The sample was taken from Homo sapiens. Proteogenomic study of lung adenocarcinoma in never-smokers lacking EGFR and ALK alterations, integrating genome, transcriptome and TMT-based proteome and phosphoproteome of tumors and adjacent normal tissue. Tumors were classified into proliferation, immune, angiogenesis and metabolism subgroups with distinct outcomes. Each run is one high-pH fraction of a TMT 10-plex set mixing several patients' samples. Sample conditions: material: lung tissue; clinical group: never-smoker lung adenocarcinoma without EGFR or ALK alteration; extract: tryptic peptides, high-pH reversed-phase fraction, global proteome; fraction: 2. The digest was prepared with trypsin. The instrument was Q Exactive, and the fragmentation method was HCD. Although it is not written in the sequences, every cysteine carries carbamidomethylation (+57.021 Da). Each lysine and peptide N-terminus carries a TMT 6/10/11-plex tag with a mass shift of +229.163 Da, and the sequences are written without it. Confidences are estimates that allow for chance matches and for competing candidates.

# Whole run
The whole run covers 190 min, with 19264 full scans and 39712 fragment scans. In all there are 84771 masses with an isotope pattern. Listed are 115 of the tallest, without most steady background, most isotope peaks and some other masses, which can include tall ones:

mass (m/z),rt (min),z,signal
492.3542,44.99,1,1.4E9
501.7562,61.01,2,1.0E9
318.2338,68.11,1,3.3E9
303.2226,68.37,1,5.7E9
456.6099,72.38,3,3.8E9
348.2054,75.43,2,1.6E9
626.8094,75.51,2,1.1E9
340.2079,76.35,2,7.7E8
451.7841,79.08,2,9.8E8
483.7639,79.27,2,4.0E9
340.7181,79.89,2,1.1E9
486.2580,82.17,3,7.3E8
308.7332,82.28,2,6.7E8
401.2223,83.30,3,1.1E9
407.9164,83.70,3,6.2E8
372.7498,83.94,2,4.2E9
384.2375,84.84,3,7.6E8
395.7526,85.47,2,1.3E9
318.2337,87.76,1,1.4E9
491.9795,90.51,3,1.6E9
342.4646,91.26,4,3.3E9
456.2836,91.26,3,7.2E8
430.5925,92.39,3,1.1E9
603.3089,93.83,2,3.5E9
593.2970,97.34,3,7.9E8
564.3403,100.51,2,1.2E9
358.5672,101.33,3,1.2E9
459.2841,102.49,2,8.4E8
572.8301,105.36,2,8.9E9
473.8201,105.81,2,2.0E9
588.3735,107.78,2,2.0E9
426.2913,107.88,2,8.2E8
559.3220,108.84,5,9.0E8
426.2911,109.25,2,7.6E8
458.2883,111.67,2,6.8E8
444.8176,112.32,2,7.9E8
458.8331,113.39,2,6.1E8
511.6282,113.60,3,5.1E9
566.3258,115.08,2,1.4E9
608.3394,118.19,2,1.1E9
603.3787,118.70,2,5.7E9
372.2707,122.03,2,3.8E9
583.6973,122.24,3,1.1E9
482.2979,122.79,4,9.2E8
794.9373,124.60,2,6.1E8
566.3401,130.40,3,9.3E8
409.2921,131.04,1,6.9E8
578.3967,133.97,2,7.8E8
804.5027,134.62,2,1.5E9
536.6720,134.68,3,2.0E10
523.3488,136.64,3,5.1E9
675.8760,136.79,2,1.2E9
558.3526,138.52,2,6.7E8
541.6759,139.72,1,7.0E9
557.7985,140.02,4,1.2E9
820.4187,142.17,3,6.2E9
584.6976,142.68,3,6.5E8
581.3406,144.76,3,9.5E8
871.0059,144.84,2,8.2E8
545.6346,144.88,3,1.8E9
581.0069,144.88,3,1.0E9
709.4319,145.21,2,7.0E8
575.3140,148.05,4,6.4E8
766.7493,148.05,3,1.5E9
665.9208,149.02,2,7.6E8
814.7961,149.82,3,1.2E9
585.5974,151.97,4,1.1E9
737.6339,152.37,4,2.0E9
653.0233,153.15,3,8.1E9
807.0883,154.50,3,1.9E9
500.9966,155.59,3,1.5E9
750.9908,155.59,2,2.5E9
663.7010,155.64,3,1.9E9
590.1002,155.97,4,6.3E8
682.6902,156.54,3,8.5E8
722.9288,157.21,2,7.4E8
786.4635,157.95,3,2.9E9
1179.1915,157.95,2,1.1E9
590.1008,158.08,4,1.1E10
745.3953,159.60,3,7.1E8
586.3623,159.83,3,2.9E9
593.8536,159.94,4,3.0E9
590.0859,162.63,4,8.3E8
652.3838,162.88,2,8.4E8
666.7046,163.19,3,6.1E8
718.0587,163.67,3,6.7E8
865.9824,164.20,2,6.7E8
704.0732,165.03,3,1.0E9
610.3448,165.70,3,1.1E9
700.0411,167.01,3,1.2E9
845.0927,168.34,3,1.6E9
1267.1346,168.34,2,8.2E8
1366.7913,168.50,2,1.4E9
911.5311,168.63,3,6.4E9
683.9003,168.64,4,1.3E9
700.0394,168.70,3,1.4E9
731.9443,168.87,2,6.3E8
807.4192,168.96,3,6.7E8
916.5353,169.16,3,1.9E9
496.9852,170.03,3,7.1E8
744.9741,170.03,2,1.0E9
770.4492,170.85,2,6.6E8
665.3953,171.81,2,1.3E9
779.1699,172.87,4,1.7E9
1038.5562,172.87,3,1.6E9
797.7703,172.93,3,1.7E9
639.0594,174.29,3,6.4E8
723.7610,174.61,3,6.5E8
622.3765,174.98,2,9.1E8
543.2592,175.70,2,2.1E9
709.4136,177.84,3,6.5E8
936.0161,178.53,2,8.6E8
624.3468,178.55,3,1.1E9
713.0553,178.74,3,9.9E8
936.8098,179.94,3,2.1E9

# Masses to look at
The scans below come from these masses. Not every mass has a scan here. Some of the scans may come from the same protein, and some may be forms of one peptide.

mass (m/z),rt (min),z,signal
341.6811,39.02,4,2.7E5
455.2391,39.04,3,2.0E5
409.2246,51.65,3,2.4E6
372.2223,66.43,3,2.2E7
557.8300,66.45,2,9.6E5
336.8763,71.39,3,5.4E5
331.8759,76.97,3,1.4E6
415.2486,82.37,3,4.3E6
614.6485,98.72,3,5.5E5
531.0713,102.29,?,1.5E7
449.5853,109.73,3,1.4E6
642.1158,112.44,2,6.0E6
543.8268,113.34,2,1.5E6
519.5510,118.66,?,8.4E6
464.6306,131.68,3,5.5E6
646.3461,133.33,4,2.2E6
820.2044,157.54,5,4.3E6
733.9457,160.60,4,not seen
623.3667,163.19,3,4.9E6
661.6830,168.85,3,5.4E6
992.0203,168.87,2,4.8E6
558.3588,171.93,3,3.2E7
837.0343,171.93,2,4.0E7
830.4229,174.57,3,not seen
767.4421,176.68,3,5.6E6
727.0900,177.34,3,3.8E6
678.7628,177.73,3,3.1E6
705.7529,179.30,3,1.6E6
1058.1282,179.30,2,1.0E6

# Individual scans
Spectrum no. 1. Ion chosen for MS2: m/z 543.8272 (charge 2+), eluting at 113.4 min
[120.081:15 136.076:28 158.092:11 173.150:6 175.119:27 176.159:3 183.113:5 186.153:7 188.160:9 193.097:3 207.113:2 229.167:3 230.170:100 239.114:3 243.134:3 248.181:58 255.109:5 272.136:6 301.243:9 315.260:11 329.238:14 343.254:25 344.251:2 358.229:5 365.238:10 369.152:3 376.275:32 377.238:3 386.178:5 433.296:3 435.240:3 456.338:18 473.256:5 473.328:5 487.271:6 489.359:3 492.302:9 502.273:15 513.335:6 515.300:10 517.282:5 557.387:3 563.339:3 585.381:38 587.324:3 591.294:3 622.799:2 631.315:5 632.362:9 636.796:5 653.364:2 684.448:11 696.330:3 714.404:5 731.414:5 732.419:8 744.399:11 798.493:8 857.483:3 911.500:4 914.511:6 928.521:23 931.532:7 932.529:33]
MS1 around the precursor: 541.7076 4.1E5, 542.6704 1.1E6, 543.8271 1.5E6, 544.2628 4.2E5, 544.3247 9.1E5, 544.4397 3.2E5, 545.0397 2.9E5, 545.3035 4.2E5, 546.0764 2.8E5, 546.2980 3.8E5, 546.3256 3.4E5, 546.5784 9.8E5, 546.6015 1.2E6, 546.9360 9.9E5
Putative peptide: LLEVNNR
Match confidence: high
Source protein: Actin-related protein 2/3 complex subunit 2 (ARPC2, O15144)
Fragment ions: cleaved tag 230.170, b3 585.381, y1 175.119, b1 343.254, b2 456.338, y4 502.273, a1 315.260, y1-NH3 158.092, y6 744.399, b4 684.448, b5 798.493, y2-NH3 272.136, y3-NH3 386.178, y5 631.315, a3 557.387

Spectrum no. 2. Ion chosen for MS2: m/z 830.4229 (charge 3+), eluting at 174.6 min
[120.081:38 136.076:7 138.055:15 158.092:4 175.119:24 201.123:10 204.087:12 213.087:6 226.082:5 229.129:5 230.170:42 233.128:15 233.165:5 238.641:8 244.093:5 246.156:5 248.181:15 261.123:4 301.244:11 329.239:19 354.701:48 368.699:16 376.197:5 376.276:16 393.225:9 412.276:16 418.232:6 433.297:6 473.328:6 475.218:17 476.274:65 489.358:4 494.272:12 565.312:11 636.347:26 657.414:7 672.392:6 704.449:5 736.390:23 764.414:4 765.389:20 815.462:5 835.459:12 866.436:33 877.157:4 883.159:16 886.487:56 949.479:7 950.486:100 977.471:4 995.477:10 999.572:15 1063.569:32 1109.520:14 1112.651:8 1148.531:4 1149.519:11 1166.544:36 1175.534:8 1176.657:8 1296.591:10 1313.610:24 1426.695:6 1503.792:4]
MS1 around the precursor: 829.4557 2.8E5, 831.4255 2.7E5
Putative peptide: VM(ox)PYVDILFGNETEAATFAR
Match confidence: high
Source protein: Adenosine kinase (ADK, P55263)
Fragment ions: b6 950.486, b2 476.274, b6-CH4SO 886.487, cleaved tag 230.170, immonium F 120.081, y11 1166.544, y8 866.436, b7 1063.569, y6 636.347, y1 175.119, y12 1313.610, b4 736.390, y7 765.389, b1 329.239, internal-PYVD 475.218, b2-CH4SO 412.276, internal-PY-CO 233.128, b7-CH4SO 999.572, y10 1109.520, b5 835.459, y4 494.272, y5 565.312, y11-NH3 1149.519, a1 301.244, y12-NH3 1296.591, y9 995.477, y3 393.225, b8-CH4SO 1112.651, b8 1176.657, immonium Y 136.076, y13 1426.695, b4-CH4SO 672.392, y2 246.156, y3-NH3 376.197, y2-NH3 229.129, internal-NE 244.093, internal-NE-H2O 226.082, y1-NH3 158.092, y11-H2O 1148.531, internal-PY 261.123, y9-H2O 977.471

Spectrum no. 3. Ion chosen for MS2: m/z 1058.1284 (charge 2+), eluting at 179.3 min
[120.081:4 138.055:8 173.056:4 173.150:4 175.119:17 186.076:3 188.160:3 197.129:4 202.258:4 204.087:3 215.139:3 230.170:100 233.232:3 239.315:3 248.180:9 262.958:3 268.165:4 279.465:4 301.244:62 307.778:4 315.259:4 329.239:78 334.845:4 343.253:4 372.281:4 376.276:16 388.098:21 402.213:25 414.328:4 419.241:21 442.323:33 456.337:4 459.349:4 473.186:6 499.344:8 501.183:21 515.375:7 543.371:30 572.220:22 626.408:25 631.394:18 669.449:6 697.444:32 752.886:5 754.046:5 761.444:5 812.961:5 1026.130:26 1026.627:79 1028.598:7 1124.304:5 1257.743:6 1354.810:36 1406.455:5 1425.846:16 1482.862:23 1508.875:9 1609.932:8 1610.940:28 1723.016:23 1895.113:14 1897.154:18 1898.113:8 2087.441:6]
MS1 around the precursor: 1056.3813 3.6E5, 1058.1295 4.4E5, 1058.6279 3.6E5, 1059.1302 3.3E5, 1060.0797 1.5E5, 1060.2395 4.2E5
Putative peptide: VLTM(ox)APGLITLEIVPFR
Match confidence: high
Source protein: Bifunctional 3'-phosphoadenosine 5'-phosphosulfate synthase 1 (PAPSS1, O43252)
Fragment ions: cleaved tag 230.170, b1 329.239, a1 301.244, y12 1354.810, b2 442.323, b5-CH4SO 697.444, b3 543.371, precursor-CH4SO++ 1026.130, b4-CH4SO 626.408, y3-NH3 402.213, y16-CH4SO 1723.016, y3 419.241, y5 631.394, y1 175.119, y13 1425.846, y14-CH4SO 1508.875, y15-CH4SO 1609.932, a3 515.375, b8 1028.598, b5 761.444, a2 414.328, immonium F 120.081, internal-PGL 268.165

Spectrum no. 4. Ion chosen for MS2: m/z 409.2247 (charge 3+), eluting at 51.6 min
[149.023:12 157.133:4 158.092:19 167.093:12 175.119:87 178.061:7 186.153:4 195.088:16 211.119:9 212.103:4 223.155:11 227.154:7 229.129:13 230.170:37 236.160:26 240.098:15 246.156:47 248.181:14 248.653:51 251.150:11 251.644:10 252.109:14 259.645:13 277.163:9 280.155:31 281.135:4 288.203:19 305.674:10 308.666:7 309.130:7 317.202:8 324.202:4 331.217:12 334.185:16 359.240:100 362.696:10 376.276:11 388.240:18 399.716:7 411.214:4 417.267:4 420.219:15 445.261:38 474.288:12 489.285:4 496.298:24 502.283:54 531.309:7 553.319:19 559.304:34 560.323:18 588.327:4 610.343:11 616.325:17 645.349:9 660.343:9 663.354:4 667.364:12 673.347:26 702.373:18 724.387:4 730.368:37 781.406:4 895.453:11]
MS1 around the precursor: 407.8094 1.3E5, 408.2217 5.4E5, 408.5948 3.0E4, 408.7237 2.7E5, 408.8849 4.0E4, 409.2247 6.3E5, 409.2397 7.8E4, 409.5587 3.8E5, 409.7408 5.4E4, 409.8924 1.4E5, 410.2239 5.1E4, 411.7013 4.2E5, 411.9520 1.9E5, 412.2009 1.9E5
Putative peptide: TGGGGGGGHLAR
Match confidence: high
Source protein: Nucleosome-remodeling factor subunit BPTF (BPTF, Q12830)
Fragment ions: y3 359.240, y1 175.119, b4 502.283, y4++ 248.653, y2 246.156, b3 445.261, cleaved tag 230.170, b8 730.368, b5 559.304, b7 673.347, y4 496.298, y1-NH3 158.092, y5 553.319, b2 388.240, a8 702.373, b6 616.325, internal-GH 195.088, y7++ 334.185, internal-GGH 252.109, y2-NH3 229.129, b1 331.217, internal-GH-CO 167.093, y7 667.364, a4 474.288, y6 610.343, internal-HL 251.150, y11 895.453, internal-HL-CO 223.155, y6++ 305.674, y8++ 362.696, a7 645.349, y5++ 277.163, internal-GGGH 309.130, a5 531.309, a3 417.267, y9 781.406, y8 724.387, a6 588.327

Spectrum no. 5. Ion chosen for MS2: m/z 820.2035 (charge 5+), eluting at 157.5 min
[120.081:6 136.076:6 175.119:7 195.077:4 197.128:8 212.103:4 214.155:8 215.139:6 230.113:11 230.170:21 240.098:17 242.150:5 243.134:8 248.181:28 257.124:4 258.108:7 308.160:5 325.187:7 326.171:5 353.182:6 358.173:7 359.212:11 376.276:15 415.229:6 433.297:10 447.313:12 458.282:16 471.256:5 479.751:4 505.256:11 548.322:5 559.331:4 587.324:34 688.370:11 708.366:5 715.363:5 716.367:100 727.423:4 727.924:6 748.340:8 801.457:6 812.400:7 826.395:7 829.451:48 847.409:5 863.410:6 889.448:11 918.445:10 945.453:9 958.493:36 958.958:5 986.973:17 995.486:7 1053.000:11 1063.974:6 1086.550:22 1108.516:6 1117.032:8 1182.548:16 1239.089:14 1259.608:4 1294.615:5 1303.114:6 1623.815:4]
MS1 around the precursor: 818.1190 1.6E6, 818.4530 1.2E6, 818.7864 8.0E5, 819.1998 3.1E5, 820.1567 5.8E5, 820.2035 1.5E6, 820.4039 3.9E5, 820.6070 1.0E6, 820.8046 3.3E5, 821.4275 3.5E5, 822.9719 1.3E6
Putative peptide: EVEELEQLTQQLMQDM(ox)EHPQRQNVAVNELCGR
Match confidence: low
Other contenders: EVEELEQLTQQLM(ox)QDMEHPQRQNVAVNELCGR (low)
Source protein: Zyxin (ZYX, Q15942)
Fragment ions for the first candidate: b4 716.367, b5 829.451, b6 958.493, b3 587.324, b7 1086.550, cleaved tag 230.170, internal-EQ-H2O 240.098, b2 458.282, internal-TQ 230.113, y4 505.256, y15++ 889.448, a4 688.370, b1 359.212, y8 918.445, y16-NH3++ 945.453, internal-EL 243.134, y6 748.340, internal-LT-H2O 197.128, internal-QL-CO 214.155, y1 175.119, internal-EQ 258.108, internal-TQQ 358.173, y14-NH3++ 812.400, internal-LT 215.139, a5 801.457, internal-QL 242.150, internal-QLTQ 471.256, y7 847.409, y12++ 708.366, y14-NH3 1623.815, internal-TQ-H2O 212.103, a3 559.331, y11 1259.608, internal-QQ 257.124

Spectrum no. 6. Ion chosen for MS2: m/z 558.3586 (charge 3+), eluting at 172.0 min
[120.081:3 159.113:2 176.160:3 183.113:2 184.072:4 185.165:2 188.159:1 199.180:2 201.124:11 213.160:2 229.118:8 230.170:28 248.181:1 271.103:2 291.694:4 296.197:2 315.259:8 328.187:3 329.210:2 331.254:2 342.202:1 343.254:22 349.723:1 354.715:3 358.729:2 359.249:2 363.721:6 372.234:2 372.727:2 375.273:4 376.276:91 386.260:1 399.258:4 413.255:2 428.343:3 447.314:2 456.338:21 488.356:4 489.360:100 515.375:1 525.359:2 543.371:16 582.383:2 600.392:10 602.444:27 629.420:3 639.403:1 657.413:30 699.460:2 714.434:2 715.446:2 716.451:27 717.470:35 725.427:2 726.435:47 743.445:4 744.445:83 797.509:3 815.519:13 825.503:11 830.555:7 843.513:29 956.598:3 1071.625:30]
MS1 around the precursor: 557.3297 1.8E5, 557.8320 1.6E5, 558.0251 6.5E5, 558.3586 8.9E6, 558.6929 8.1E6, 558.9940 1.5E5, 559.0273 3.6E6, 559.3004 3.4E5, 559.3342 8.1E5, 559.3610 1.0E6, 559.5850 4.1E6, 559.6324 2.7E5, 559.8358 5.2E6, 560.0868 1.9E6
Putative peptide: LLSGGSVLDIIK
Match confidence: high
Source protein: Serine/threonine-protein kinase OSR1 (OXSR1, O95747)
Fragment ions: y2 489.360, y1 376.276, b6 744.445, b6-H2O 726.435, y4 717.470, b5 657.413, b9 1071.625, b7 843.513, cleaved tag 230.170, a6 716.451, y3 602.444, b1 343.254, b2 456.338, b3 543.371, a7 815.519, internal-LS 201.124, b7-H2O 825.503, b4 600.392, internal-LD 229.118, a1 315.259, y5 830.555, b8 956.598, a5 629.420, internal-VLD 328.187, a2 428.343, b3-H2O 525.359, internal-LS-H2O 183.113, b4-H2O 582.383, internal-VL-CO 185.165, y1-NH3 359.249, y4-H2O 699.460, internal-VL 213.160, internal-LDI 342.202, b5-H2O 639.403, a3 515.375

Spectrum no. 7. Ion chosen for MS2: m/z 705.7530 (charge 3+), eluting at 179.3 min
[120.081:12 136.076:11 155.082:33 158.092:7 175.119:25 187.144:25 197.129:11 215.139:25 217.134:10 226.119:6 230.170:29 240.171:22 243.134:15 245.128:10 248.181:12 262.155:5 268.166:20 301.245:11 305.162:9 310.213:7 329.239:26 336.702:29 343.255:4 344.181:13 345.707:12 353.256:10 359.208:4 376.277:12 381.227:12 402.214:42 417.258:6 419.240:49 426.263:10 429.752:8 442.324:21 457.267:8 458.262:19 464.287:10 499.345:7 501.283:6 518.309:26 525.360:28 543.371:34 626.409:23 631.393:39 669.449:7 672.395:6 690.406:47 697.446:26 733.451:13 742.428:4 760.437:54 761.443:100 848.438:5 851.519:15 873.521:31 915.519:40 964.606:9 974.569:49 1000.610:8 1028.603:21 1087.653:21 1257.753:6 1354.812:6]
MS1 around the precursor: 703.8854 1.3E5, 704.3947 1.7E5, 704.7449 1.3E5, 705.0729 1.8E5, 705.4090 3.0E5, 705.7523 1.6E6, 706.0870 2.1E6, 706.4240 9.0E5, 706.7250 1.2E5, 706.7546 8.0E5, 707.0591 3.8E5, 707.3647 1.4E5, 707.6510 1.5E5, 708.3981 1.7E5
Same neutral mass as scan 3, in a different charge state and at about the same time. The peaks in common include scan 3's b2, b3, b5, b8, y1, y3, y5 and y12.
Putative peptide: VLTM(ox)APGLITLEIVPFR
Match confidence: high
Source protein: Bifunctional 3'-phosphoadenosine 5'-phosphosulfate synthase 1 (PAPSS1, O43252)
Fragment ions: b5 761.443, y6 760.437, y8 974.569, y3 419.240, b4 690.406, y3-NH3 402.214, b7 915.519, y5 631.393, b3 543.371, internal-PG 155.082, y7 873.521, cleaved tag 230.170, b3-H2O 525.360, y4 518.309, b5-CH4SO 697.446, b1 329.239, internal-LT 215.139, internal-LT-CO 187.144, y1 175.119, b4-CH4SO 626.409, b2 442.324, y9 1087.653, b8 1028.603, internal-PGL 268.166, internal-LE 243.134, b7-CH4SO 851.519, a5 733.451, internal-TLE 344.181, immonium F 120.081, a1 301.245, internal-VP 197.129, internal-PF 245.128, internal-PF-CO 217.134, y2-NH3 305.162, b8-CH4SO 964.606, internal-ITLE 457.267, a8 1000.610, y1-NH3 158.092, internal-IVP 310.213, b4-H2O 672.395, y11 1257.753, internal-APG 226.119, y4-NH3 501.283, y12 1354.812, y6-H2O 742.428

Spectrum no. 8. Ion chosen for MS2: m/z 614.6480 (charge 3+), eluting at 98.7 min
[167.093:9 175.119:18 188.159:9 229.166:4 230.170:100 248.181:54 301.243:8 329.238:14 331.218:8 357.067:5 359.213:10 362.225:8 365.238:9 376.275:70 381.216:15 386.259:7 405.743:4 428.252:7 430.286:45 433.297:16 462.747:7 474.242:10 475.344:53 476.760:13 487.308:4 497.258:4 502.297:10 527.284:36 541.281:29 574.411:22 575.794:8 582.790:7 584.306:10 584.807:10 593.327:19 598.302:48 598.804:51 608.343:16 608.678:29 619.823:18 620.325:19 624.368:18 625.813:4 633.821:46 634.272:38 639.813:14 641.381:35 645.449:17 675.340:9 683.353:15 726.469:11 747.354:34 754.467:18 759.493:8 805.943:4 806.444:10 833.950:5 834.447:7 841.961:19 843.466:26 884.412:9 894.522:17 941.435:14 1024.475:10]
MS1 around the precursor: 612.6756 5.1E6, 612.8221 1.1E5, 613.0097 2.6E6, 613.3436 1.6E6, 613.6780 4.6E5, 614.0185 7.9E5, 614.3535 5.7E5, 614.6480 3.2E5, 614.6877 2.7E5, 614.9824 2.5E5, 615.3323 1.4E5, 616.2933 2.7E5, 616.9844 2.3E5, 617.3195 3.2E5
Putative peptide: VTPNLM(ox)GHLCGNQR
Match confidence: high
Source protein: Extracellular matrix protein 1 (ECM1, Q16610)
Fragment ions: cleaved tag 230.170, b2 430.286, y5 634.272, b4 641.381, y6 747.354, b5 754.467, y1 175.119, b7-CH4SO 894.522, y8 941.435, b1 329.238, a5 726.469, y9-CH4SO 1024.475, y4 474.242, y7 884.412, a1 301.243

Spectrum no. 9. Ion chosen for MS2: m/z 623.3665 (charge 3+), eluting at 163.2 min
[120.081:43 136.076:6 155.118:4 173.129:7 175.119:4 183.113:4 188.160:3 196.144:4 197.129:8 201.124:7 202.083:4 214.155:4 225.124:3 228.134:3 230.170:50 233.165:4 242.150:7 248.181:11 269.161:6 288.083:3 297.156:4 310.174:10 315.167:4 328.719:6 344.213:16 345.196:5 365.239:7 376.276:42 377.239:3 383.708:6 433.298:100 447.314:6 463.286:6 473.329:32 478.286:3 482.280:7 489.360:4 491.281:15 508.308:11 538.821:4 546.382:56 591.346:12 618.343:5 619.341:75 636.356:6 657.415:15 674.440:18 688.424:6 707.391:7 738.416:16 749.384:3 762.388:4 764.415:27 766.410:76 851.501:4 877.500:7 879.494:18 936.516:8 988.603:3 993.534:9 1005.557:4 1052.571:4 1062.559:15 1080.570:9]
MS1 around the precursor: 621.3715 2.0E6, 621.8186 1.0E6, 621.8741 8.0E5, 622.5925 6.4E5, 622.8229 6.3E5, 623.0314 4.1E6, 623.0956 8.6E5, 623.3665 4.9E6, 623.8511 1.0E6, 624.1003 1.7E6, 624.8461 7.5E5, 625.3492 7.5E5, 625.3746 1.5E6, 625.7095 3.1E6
Putative peptide: NFQFIGGSLQIGK with an M+1 precursor
Match confidence: high
Source protein: Collagen alpha-5(VI) chain (COL6A5, A8TX70)
Fragment ions: y2 433.298, b4 766.410, b3 619.341, y3 546.382, cleaved tag 230.170, immonium F 120.081, y1 376.276, y4 674.440, b5 879.494, a4 738.416, b1 344.213, b8-H2O 1062.559, y4-NH3 657.415, b2 491.281, a3 591.346, b8 1080.570, b7 993.534, b6 936.516, internal-SL-CO 173.129, internal-SL 201.124, internal-LQ 242.150, a2 463.286, internal-SL-H2O 183.113, a5 851.501, internal-GGS 202.083, a8 1052.571, internal-LQ-CO 214.155, internal-IGGS 315.167, b4-NH3 749.384, y8 988.603, internal-IGG 228.134

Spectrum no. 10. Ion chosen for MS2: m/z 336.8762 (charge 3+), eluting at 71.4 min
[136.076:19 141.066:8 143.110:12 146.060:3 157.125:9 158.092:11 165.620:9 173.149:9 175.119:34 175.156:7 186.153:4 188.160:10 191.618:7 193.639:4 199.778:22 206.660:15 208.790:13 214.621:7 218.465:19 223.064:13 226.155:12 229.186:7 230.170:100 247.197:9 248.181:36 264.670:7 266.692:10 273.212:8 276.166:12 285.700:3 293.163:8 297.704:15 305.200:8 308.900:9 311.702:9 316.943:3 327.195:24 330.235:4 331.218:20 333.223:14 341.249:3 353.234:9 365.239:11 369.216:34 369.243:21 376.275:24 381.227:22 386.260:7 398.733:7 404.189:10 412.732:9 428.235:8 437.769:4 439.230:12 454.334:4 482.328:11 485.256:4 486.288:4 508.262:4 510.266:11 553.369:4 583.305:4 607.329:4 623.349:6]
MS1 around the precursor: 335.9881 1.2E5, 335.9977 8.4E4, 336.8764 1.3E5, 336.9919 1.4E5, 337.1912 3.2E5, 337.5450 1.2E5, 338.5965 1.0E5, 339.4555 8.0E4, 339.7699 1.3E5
Putative peptide: no reliable match

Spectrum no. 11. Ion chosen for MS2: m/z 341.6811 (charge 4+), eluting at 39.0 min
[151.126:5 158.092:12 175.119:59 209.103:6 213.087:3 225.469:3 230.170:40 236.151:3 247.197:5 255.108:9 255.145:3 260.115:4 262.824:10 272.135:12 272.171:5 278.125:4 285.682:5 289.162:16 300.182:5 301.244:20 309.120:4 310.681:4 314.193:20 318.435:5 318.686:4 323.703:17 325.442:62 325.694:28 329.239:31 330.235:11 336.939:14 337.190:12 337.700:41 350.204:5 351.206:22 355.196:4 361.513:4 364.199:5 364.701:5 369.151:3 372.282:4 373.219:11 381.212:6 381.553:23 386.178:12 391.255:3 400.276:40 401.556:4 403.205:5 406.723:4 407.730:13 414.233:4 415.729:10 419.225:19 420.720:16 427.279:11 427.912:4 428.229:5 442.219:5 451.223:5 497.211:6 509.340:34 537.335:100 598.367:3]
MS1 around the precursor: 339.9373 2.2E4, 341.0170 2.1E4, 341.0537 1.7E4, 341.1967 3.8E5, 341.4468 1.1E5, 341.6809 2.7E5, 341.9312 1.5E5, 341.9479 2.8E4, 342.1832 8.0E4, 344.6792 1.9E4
Putative peptide: VAHHASENNR
Match confidence: high
Source protein: Adenosine kinase (ADK, P55263)
Fragment ions: b3 537.335, y1 175.119, b4++ 337.700, b2 400.276, cleaved tag 230.170, a3 509.340, b1 329.239, a1 301.244, y2 289.162, b6-H2O++ 407.730, y1-NH3 158.092, y2-NH3 272.135, y3-NH3 386.178, b5++ 373.219, internal-AH 209.103, y3 403.205, a2 372.282, b4+++ 225.469

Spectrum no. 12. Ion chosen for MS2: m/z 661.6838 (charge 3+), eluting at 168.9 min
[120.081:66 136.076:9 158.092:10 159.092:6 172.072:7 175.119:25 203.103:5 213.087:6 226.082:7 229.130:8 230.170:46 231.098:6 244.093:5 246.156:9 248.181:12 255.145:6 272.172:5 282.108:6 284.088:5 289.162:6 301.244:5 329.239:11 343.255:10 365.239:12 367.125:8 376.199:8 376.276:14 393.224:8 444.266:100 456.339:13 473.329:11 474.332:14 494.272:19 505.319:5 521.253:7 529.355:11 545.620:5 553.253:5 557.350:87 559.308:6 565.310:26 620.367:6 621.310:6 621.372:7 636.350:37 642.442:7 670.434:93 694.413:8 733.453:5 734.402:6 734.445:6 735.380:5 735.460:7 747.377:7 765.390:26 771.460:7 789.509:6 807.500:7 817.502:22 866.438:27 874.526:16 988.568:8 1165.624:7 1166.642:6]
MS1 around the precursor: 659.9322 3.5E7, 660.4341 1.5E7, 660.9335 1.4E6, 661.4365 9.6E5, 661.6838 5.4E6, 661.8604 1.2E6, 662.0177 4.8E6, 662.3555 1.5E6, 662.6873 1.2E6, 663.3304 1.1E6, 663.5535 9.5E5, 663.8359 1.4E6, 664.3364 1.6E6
Against scan 2, the neutral mass is about 506.22 Da lighter. Shared peaks include scan 2's y1, y2, y3, y4, y5, y6, y7 and y8. Shifted by that mass: that scan's b6 to 444.266 (b2 here), b7 to 557.350 (b3 here), b8 to 670.434 (b4 here).
Putative peptide: VDILFGNETEAATFAR
Match confidence: high
Source protein: Adenosine kinase (ADK, P55263)
Fragment ions: b2 444.266, b4 670.434, b3 557.350, immonium F 120.081, cleaved tag 230.170, y6 636.350, y8 866.438, y7 765.390, y5 565.310, y1 175.119, b5 817.502, y4 494.272, b6 874.526, a3 529.355, b1 329.239, y1-NH3 158.092, y2 246.156, y3 393.224, y3-NH3 376.199, b7 988.568, y2-NH3 229.130, a4 642.442, y7-H2O 747.377, internal-NE-H2O 226.082, internal-GN 172.072, internal-ET-H2O 213.087, internal-ET 231.098, a5 789.509, a1 301.244, internal-ET-CO 203.103, internal-NE 244.093

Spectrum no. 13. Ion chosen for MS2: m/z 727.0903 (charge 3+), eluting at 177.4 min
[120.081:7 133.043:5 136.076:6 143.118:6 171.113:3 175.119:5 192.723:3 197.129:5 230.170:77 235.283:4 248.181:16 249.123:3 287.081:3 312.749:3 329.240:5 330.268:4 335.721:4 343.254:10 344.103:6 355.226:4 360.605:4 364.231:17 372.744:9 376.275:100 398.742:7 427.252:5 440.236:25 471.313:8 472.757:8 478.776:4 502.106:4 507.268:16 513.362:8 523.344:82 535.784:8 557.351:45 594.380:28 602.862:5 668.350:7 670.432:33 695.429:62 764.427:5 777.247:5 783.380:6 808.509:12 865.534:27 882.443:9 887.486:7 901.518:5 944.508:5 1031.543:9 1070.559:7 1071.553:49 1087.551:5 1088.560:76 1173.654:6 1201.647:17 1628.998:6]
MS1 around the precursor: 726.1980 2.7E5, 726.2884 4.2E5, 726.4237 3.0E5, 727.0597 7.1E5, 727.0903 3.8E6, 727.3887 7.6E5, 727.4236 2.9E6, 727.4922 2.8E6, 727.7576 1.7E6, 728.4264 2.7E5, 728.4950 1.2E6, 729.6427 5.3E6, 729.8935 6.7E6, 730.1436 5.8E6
Putative peptide: VLDLGCGSGLLGITAFK
Match confidence: high
Source protein: Histidine protein methyltransferase 1 homolog (METTL18, O95568)
Fragment ions: y1 376.275, y2 523.344, cleaved tag 230.170, b9 1088.560, y4 695.429, b3 557.351, b4 670.432, y3 594.380, y6 865.534, b10 1201.647, y5 808.509, b8 1031.543, immonium F 120.081, b6 887.486, b9-H2O 1070.559, internal-LG-CO 143.118, a10 1173.654, b7 944.508, b1 329.240, immonium C(cam) 133.043, internal-LG 171.113

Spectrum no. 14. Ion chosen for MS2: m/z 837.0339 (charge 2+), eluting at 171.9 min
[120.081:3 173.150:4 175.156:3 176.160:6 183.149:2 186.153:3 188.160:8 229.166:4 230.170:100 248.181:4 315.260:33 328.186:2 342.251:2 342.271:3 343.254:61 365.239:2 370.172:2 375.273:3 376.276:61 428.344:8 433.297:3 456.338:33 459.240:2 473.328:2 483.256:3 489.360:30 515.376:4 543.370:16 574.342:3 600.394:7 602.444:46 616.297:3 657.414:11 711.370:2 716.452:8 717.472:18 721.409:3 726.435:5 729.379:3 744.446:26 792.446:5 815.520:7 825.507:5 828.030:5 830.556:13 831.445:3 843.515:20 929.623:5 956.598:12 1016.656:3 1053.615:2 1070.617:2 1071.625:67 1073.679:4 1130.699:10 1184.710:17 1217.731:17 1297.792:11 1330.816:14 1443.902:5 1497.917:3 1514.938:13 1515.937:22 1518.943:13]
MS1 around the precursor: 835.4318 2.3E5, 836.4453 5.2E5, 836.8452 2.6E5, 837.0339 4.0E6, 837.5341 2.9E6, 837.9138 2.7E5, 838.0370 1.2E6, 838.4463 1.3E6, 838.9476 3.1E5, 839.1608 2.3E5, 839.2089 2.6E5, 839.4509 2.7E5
Same neutral mass as scan 6, at another charge and at about the same time. Shared peaks include that scan's b7, b8, b9, y1, y2, y3, y4 and y5.
Putative peptide: LLSGGSVLDIIK
Match confidence: high
Source protein: Serine/threonine-protein kinase OSR1 (OXSR1, O95747)
Fragment ions: cleaved tag 230.170, b9 1071.625, y1 376.276, b1 343.254, y3 602.444, a1 315.260, b2 456.338, y2 489.360, b6 744.446, b7 843.515, y4 717.472, b10 1184.710, y10 1217.731, b3 543.370, y11 1330.816, y5 830.556, b8 956.598, b5 657.414, b11 1297.792, y9 1130.699, a6 716.452, a2 428.344, a7 815.520, b4 600.394, y6 929.623, b6-H2O 726.435, precursor-H2O++ 828.030, b7-H2O 825.507, a3 515.376, y8 1073.679, y7 1016.656, b9-H2O 1053.615, internal-VLD 328.186

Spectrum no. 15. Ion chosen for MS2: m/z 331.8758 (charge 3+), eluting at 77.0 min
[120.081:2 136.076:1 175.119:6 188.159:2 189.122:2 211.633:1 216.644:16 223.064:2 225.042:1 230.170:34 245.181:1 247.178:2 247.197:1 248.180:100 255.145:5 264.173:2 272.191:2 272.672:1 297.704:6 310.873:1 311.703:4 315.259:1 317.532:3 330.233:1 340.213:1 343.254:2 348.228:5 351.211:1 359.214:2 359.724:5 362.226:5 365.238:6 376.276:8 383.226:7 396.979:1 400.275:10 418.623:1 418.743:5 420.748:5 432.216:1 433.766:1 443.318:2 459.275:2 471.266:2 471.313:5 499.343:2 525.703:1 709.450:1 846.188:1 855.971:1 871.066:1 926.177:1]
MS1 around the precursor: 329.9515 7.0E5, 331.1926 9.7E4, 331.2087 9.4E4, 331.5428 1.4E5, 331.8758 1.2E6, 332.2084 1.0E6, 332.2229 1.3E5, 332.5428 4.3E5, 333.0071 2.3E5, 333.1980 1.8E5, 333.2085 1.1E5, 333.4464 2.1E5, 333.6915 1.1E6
Putative peptide: unidentified

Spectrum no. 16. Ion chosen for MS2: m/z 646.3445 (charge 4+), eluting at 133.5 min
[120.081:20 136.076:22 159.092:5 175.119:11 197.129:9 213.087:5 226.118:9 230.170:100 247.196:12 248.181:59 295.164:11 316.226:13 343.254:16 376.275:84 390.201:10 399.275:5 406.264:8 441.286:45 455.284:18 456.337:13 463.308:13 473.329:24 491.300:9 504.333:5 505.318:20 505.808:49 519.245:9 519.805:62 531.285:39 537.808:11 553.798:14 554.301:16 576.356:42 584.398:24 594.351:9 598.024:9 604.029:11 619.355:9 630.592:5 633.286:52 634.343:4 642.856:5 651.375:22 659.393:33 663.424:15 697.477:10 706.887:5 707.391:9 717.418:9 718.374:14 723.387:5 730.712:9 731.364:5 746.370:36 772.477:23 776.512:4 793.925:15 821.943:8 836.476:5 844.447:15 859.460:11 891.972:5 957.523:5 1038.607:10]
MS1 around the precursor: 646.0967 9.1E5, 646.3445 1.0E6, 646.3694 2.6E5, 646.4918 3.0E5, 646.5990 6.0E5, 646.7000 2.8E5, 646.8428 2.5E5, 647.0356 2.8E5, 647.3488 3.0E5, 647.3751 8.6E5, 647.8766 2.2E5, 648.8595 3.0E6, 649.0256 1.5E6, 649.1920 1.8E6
Putative peptide: CENLIM(ox)FQNLANEEVRK
Match confidence: high
Source protein: Matrilin-2 (MATN2, O00339)
Fragment ions: cleaved tag 230.170, y1 376.275, b3 633.286, b4 746.370, y9++ 651.375, immonium F 120.081, a4 718.374, y3++ 316.226, y7++ 537.808, b5 859.460, b1 390.201, b2 519.245, y8++ 594.351, y9-NH3++ 642.856, y10-NH3++ 706.887

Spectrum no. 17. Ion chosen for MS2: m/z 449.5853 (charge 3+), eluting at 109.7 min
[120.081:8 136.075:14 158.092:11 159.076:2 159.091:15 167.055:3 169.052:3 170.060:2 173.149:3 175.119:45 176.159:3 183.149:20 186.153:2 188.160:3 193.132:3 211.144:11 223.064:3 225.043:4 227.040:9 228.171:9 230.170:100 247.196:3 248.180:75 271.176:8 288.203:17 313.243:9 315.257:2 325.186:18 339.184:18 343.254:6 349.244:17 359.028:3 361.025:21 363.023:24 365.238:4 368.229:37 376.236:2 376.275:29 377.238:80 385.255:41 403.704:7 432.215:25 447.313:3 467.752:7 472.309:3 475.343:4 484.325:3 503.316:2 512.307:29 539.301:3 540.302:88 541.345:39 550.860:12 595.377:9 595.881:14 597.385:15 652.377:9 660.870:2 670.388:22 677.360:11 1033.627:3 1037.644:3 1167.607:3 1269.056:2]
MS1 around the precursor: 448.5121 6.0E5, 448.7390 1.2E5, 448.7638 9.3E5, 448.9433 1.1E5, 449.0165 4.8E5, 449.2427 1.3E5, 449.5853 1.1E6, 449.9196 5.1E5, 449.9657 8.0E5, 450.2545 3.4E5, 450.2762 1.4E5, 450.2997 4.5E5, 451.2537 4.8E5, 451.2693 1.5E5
Putative peptide: FYHEGVPLR
Match confidence: high
Source protein: Fc receptor-like protein 5 (FCRL5, Q96RD9)
Fragment ions: cleaved tag 230.170, b2 540.302, b1 377.238, y1 175.119, y3 385.255, y5 541.345, y3-NH3 368.229, a2 512.307, b5++ 432.215, y6 670.388, internal-PL-CO 183.149, b3++ 339.184, y2 288.203, a1 349.244, immonium Y 136.075, internal-PL 211.144, b3 677.360, y1-NH3 158.092, y6-H2O 652.377, immonium F 120.081, y5++ 271.176, b4++ 403.704, y3++ 193.132, y4 484.325

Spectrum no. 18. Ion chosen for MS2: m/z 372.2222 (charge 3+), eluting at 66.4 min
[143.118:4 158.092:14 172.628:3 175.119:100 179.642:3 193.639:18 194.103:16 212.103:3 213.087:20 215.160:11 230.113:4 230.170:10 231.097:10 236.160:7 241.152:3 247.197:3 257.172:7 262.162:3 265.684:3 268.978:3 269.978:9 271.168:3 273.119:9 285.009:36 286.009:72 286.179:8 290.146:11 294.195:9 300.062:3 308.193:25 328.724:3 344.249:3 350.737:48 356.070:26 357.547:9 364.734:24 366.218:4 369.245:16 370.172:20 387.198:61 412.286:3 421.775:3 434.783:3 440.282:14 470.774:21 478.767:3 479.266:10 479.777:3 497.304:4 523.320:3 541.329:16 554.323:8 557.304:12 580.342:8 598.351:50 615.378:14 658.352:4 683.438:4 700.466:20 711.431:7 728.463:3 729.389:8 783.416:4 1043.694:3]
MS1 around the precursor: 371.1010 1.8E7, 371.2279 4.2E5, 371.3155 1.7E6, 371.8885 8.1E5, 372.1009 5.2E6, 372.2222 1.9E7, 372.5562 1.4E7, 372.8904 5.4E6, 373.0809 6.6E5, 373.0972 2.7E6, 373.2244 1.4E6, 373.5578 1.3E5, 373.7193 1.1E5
Putative peptide: RATGIPDR
Match confidence: high
Source protein: Immunoglobulin kappa variable 3-20 (IGKV3-20, P01619) (or a close relative)
Fragment ions: y1 175.119, y3 387.198, b4-NH3 598.351, b4++ 308.193, b5++ 364.734, b7++ 470.774, a5 700.466, y3-NH3 370.172, internal-PD 213.087, b1++ 193.639, y3++ 194.103, b3-NH3 541.329, b4 615.378, y1-NH3 158.092, b2-NH3 440.282, y5 557.304, y2 290.146, cleaved tag 230.170, y2-NH3 273.119, y7 729.389, b5-NH3 711.431, internal-ATG 230.113, y6 658.352, precursor-H2O+++ 366.218, b5 728.463, internal-ATG-H2O 212.103, b3-NH3++ 271.168

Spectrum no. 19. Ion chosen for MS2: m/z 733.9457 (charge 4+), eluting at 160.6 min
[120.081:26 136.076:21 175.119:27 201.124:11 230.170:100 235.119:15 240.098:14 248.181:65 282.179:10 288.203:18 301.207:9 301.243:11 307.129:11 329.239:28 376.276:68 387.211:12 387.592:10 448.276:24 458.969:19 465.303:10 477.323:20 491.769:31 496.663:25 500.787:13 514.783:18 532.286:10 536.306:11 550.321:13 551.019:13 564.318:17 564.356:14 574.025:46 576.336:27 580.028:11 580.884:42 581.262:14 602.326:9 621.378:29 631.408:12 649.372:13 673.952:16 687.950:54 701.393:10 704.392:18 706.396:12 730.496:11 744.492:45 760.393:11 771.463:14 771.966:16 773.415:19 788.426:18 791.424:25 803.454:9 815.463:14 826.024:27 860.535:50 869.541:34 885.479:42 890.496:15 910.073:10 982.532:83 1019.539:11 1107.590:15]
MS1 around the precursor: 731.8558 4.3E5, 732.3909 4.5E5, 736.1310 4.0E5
Putative peptide: KKTDTLLYSVLPPSVANELR with an M+1 precursor
Match confidence: high
Source protein: Guanylate cyclase soluble subunit beta-1 (GUCY1B1, Q02153)
Fragment ions: cleaved tag 230.170, y9 982.532, b6++ 687.950, b9-H2O++ 860.535, b7++ 744.492, b4++ 580.884, y8 885.479, b9++ 869.541, y9++ 491.769, b8++ 826.024, y1 175.119, b7+++ 496.663, immonium Y 136.076, b6+++ 458.969, y2 288.203, y7 788.426, b8+++ 551.019, b5++ 631.408, b9+++ 580.028, b4+++ 387.592, b10-H2O++ 910.073, y6 701.393, y5 602.326

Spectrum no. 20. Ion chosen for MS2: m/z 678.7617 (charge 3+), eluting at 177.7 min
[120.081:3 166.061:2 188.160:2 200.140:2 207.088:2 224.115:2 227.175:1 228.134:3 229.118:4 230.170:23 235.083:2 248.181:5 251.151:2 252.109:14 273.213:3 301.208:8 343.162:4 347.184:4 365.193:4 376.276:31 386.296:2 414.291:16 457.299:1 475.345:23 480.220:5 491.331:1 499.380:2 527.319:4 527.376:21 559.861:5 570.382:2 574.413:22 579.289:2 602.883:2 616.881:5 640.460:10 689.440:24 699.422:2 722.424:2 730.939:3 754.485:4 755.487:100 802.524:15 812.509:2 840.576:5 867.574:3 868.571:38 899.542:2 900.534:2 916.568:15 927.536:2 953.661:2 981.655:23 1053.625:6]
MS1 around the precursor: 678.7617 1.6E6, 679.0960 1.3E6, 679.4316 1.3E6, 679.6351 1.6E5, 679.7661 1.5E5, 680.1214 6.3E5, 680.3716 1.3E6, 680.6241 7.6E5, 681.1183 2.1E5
Putative peptide: ALILDIIHNIDVVK
Match confidence: high
Source protein: Cytoplasmic dynein 2 heavy chain 1 (DYNC2H1, Q8NCM8)
Fragment ions: b5 755.487, b6 868.571, y1 376.276, y4 689.440, b7 981.655, cleaved tag 230.170, y2 475.345, y3 574.413, b3 527.376, b2 414.291, y6 916.568, y5 802.524, internal-HN 252.109, b4 640.460, b1 301.208, y7 1053.625, internal-HNID 480.220, a6 840.576, b8++ 559.861, b9++ 616.881, internal-IHN 365.193, internal-NID 343.162, internal-LD 229.118, y7++ 527.319, a1 273.213, internal-NI 228.134, b11++ 730.939, internal-IH 251.151, a2 386.296, y6-NH3 899.542, internal-NI-CO 200.140, internal-HN-CO 224.115, a3 499.380, b11-NH3++ 722.424, a7 953.661, internal-LI 227.175

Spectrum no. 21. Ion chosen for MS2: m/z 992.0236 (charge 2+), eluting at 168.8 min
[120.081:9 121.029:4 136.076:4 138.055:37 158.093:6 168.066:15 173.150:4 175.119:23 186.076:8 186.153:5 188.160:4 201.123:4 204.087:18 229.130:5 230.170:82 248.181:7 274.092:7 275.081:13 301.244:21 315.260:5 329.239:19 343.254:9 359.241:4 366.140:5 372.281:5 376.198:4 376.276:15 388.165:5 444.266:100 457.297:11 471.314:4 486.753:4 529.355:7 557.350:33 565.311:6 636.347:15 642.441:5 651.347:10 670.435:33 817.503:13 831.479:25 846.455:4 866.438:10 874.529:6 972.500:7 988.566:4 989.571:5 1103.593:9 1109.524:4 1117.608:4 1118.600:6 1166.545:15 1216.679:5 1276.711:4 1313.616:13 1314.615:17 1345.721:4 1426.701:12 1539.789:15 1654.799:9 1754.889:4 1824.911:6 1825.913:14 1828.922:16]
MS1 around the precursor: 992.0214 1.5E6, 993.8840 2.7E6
Same neutral mass as scan 12, at another charge and at about the same time. Shared peaks include that scan's b4, b5, b6, b7, y1, y5, y6 and y8.
Putative peptide: VDILFGNETEAATFAR
Match confidence: high
Source protein: Adenosine kinase (ADK, P55263)
Fragment ions: b2 444.266, cleaved tag 230.170, b3 557.350, b4 670.435, y1 175.119, a1 301.244, b1 329.239, y12 iso1 1314.615, y6 636.347, y11 1166.545, y14 1539.789, b5 817.503, y12 1313.616, y13 1426.701, y8 866.438, immonium F 120.081, y15 1654.799, a3 529.355, b6 874.529, y1-NH3 158.093, y5 565.311, y2-NH3 229.130, b7 iso1 989.571, a4 642.441, y3-NH3 376.198, y10 1109.524, b7 988.566, b8 1117.608

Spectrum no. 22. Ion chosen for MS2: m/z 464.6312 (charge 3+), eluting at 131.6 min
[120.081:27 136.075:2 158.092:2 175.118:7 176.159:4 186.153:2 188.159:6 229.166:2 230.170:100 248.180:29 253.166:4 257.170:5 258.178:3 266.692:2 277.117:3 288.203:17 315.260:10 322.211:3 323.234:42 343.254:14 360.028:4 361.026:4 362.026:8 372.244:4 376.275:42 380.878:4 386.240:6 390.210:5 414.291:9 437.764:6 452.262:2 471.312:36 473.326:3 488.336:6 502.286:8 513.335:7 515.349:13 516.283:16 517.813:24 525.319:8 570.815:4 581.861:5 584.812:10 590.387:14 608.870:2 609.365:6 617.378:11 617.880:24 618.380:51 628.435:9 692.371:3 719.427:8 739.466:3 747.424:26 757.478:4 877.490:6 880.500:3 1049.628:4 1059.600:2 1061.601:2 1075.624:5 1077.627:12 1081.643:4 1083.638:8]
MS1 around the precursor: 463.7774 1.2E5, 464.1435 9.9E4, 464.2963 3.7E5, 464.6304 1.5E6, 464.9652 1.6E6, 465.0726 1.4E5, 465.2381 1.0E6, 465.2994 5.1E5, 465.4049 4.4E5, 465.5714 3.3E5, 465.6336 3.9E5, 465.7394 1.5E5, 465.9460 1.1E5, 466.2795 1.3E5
Putative peptide: LAGFELRK
Match confidence: high
Source protein: Mixed lineage kinase domain-like protein (MLKL, Q8NB16)
Fragment ions: cleaved tag 230.170, b4 618.380, y1 376.275, y3++ 323.234, b3 471.312, immonium F 120.081, b5 747.424, b1 343.254, a4 590.387, y2-NH3 515.349, a1 315.260, y3-NH3 628.435, b2 414.291, y7++ 525.319, a5 719.427, y4-NH3 757.478, y7 1049.628, y2-NH3++ 258.178, internal-FE 277.117, y2++ 266.692

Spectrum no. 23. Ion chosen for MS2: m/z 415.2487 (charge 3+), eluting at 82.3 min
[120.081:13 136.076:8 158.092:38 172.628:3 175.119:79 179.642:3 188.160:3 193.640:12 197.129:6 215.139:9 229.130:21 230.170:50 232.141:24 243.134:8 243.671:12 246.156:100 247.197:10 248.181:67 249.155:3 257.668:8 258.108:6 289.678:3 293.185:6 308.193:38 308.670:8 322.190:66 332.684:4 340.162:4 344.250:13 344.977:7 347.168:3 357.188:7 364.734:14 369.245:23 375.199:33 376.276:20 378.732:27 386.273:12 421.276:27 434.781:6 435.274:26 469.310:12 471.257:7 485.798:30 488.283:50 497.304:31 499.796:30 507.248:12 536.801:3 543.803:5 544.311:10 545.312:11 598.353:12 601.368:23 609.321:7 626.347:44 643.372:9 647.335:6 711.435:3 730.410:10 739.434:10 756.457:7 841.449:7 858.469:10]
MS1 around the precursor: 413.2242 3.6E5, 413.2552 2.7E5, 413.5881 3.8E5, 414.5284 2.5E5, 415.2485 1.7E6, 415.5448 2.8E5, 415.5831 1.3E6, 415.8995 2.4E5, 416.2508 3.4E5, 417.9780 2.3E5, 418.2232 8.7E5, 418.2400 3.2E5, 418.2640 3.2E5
Putative peptide: RQELLEAR
Match confidence: high
Source protein: Serine/threonine-protein kinase tousled-like 1 (TLK1, Q9UKI8) (or a close relative)
Fragment ions: y2 246.156, y1 175.119, b3++ 322.190, cleaved tag 230.170, y4 488.283, b3-NH3 626.347, y1-NH3 158.092, y3 375.199, b2-NH3 497.304, b6++ 499.796, b4++ 378.732, b5++ 435.274, y5 601.368, y2-NH3 229.130, b1++ 193.640, b1 386.273, y7 858.469, b4-NH3 739.434, y6 730.410, internal-EL-CO 215.139, b3 643.372, internal-EL 243.134, b2++ 257.668, y3-H2O 357.188, y7-NH3 841.449, b4 756.457, y4-NH3 471.257, internal-QE 258.108, b2-NH3++ 249.155

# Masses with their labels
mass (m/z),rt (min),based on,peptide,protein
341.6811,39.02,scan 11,VAHHASENNR,ADK
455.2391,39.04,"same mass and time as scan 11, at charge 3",VAHHASENNR,ADK
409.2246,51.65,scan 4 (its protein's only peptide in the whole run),TGGGGGGGHLAR,BPTF (rests on one peptide)
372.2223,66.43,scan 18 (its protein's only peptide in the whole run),RATGIPDR,IGKV3-20 (or a close relative) (rests on one peptide)
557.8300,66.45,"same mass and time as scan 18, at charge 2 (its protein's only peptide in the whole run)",RATGIPDR,IGKV3-20 (or a close relative) (rests on one peptide)
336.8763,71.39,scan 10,unassigned,-
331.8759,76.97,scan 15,unassigned,-
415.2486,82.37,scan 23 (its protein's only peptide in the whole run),RQELLEAR,TLK1 (or a close relative) (rests on one peptide)
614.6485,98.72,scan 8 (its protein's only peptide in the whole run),VTPNLM(ox)GHLCGNQR,ECM1 (rests on one peptide)
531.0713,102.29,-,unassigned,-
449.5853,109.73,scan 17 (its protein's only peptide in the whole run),FYHEGVPLR,FCRL5 (rests on one peptide)
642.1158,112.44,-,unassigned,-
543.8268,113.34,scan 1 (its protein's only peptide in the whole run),LLEVNNR,ARPC2 (rests on one peptide)
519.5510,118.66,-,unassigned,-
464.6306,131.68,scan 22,LAGFELRK,MLKL
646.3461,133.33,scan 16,CENLIM(ox)FQNLANEEVRK,MATN2
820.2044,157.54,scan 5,EVEELEQLTQQLMQDM(ox)EHPQRQNVAVNELCGR (site uncertain),ZYX
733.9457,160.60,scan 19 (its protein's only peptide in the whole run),KKTDTLLYSVLPPSVANELR with an M+1 precursor,GUCY1B1 (rests on one peptide)
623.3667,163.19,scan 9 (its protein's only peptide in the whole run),NFQFIGGSLQIGK with an M+1 precursor,COL6A5 (rests on one peptide)
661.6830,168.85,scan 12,VDILFGNETEAATFAR,ADK
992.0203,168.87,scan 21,VDILFGNETEAATFAR,ADK
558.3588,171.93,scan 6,LLSGGSVLDIIK,OXSR1
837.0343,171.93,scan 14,LLSGGSVLDIIK,OXSR1
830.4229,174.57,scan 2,VM(ox)PYVDILFGNETEAATFAR,ADK
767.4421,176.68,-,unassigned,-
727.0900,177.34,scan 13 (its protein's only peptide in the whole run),VLDLGCGSGLLGITAFK,METTL18 (rests on one peptide)
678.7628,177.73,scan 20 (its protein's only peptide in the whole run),ALILDIIHNIDVVK,DYNC2H1 (rests on one peptide)
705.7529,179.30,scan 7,VLTM(ox)APGLITLEIVPFR,PAPSS1
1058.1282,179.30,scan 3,VLTM(ox)APGLITLEIVPFR,PAPSS1

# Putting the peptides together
- Scans 2, 11, 12 and 21: 3 peptides of Adenosine kinase (ADK, P55263). These scans cover residues 199-208 and 230-249 of its 362 residues.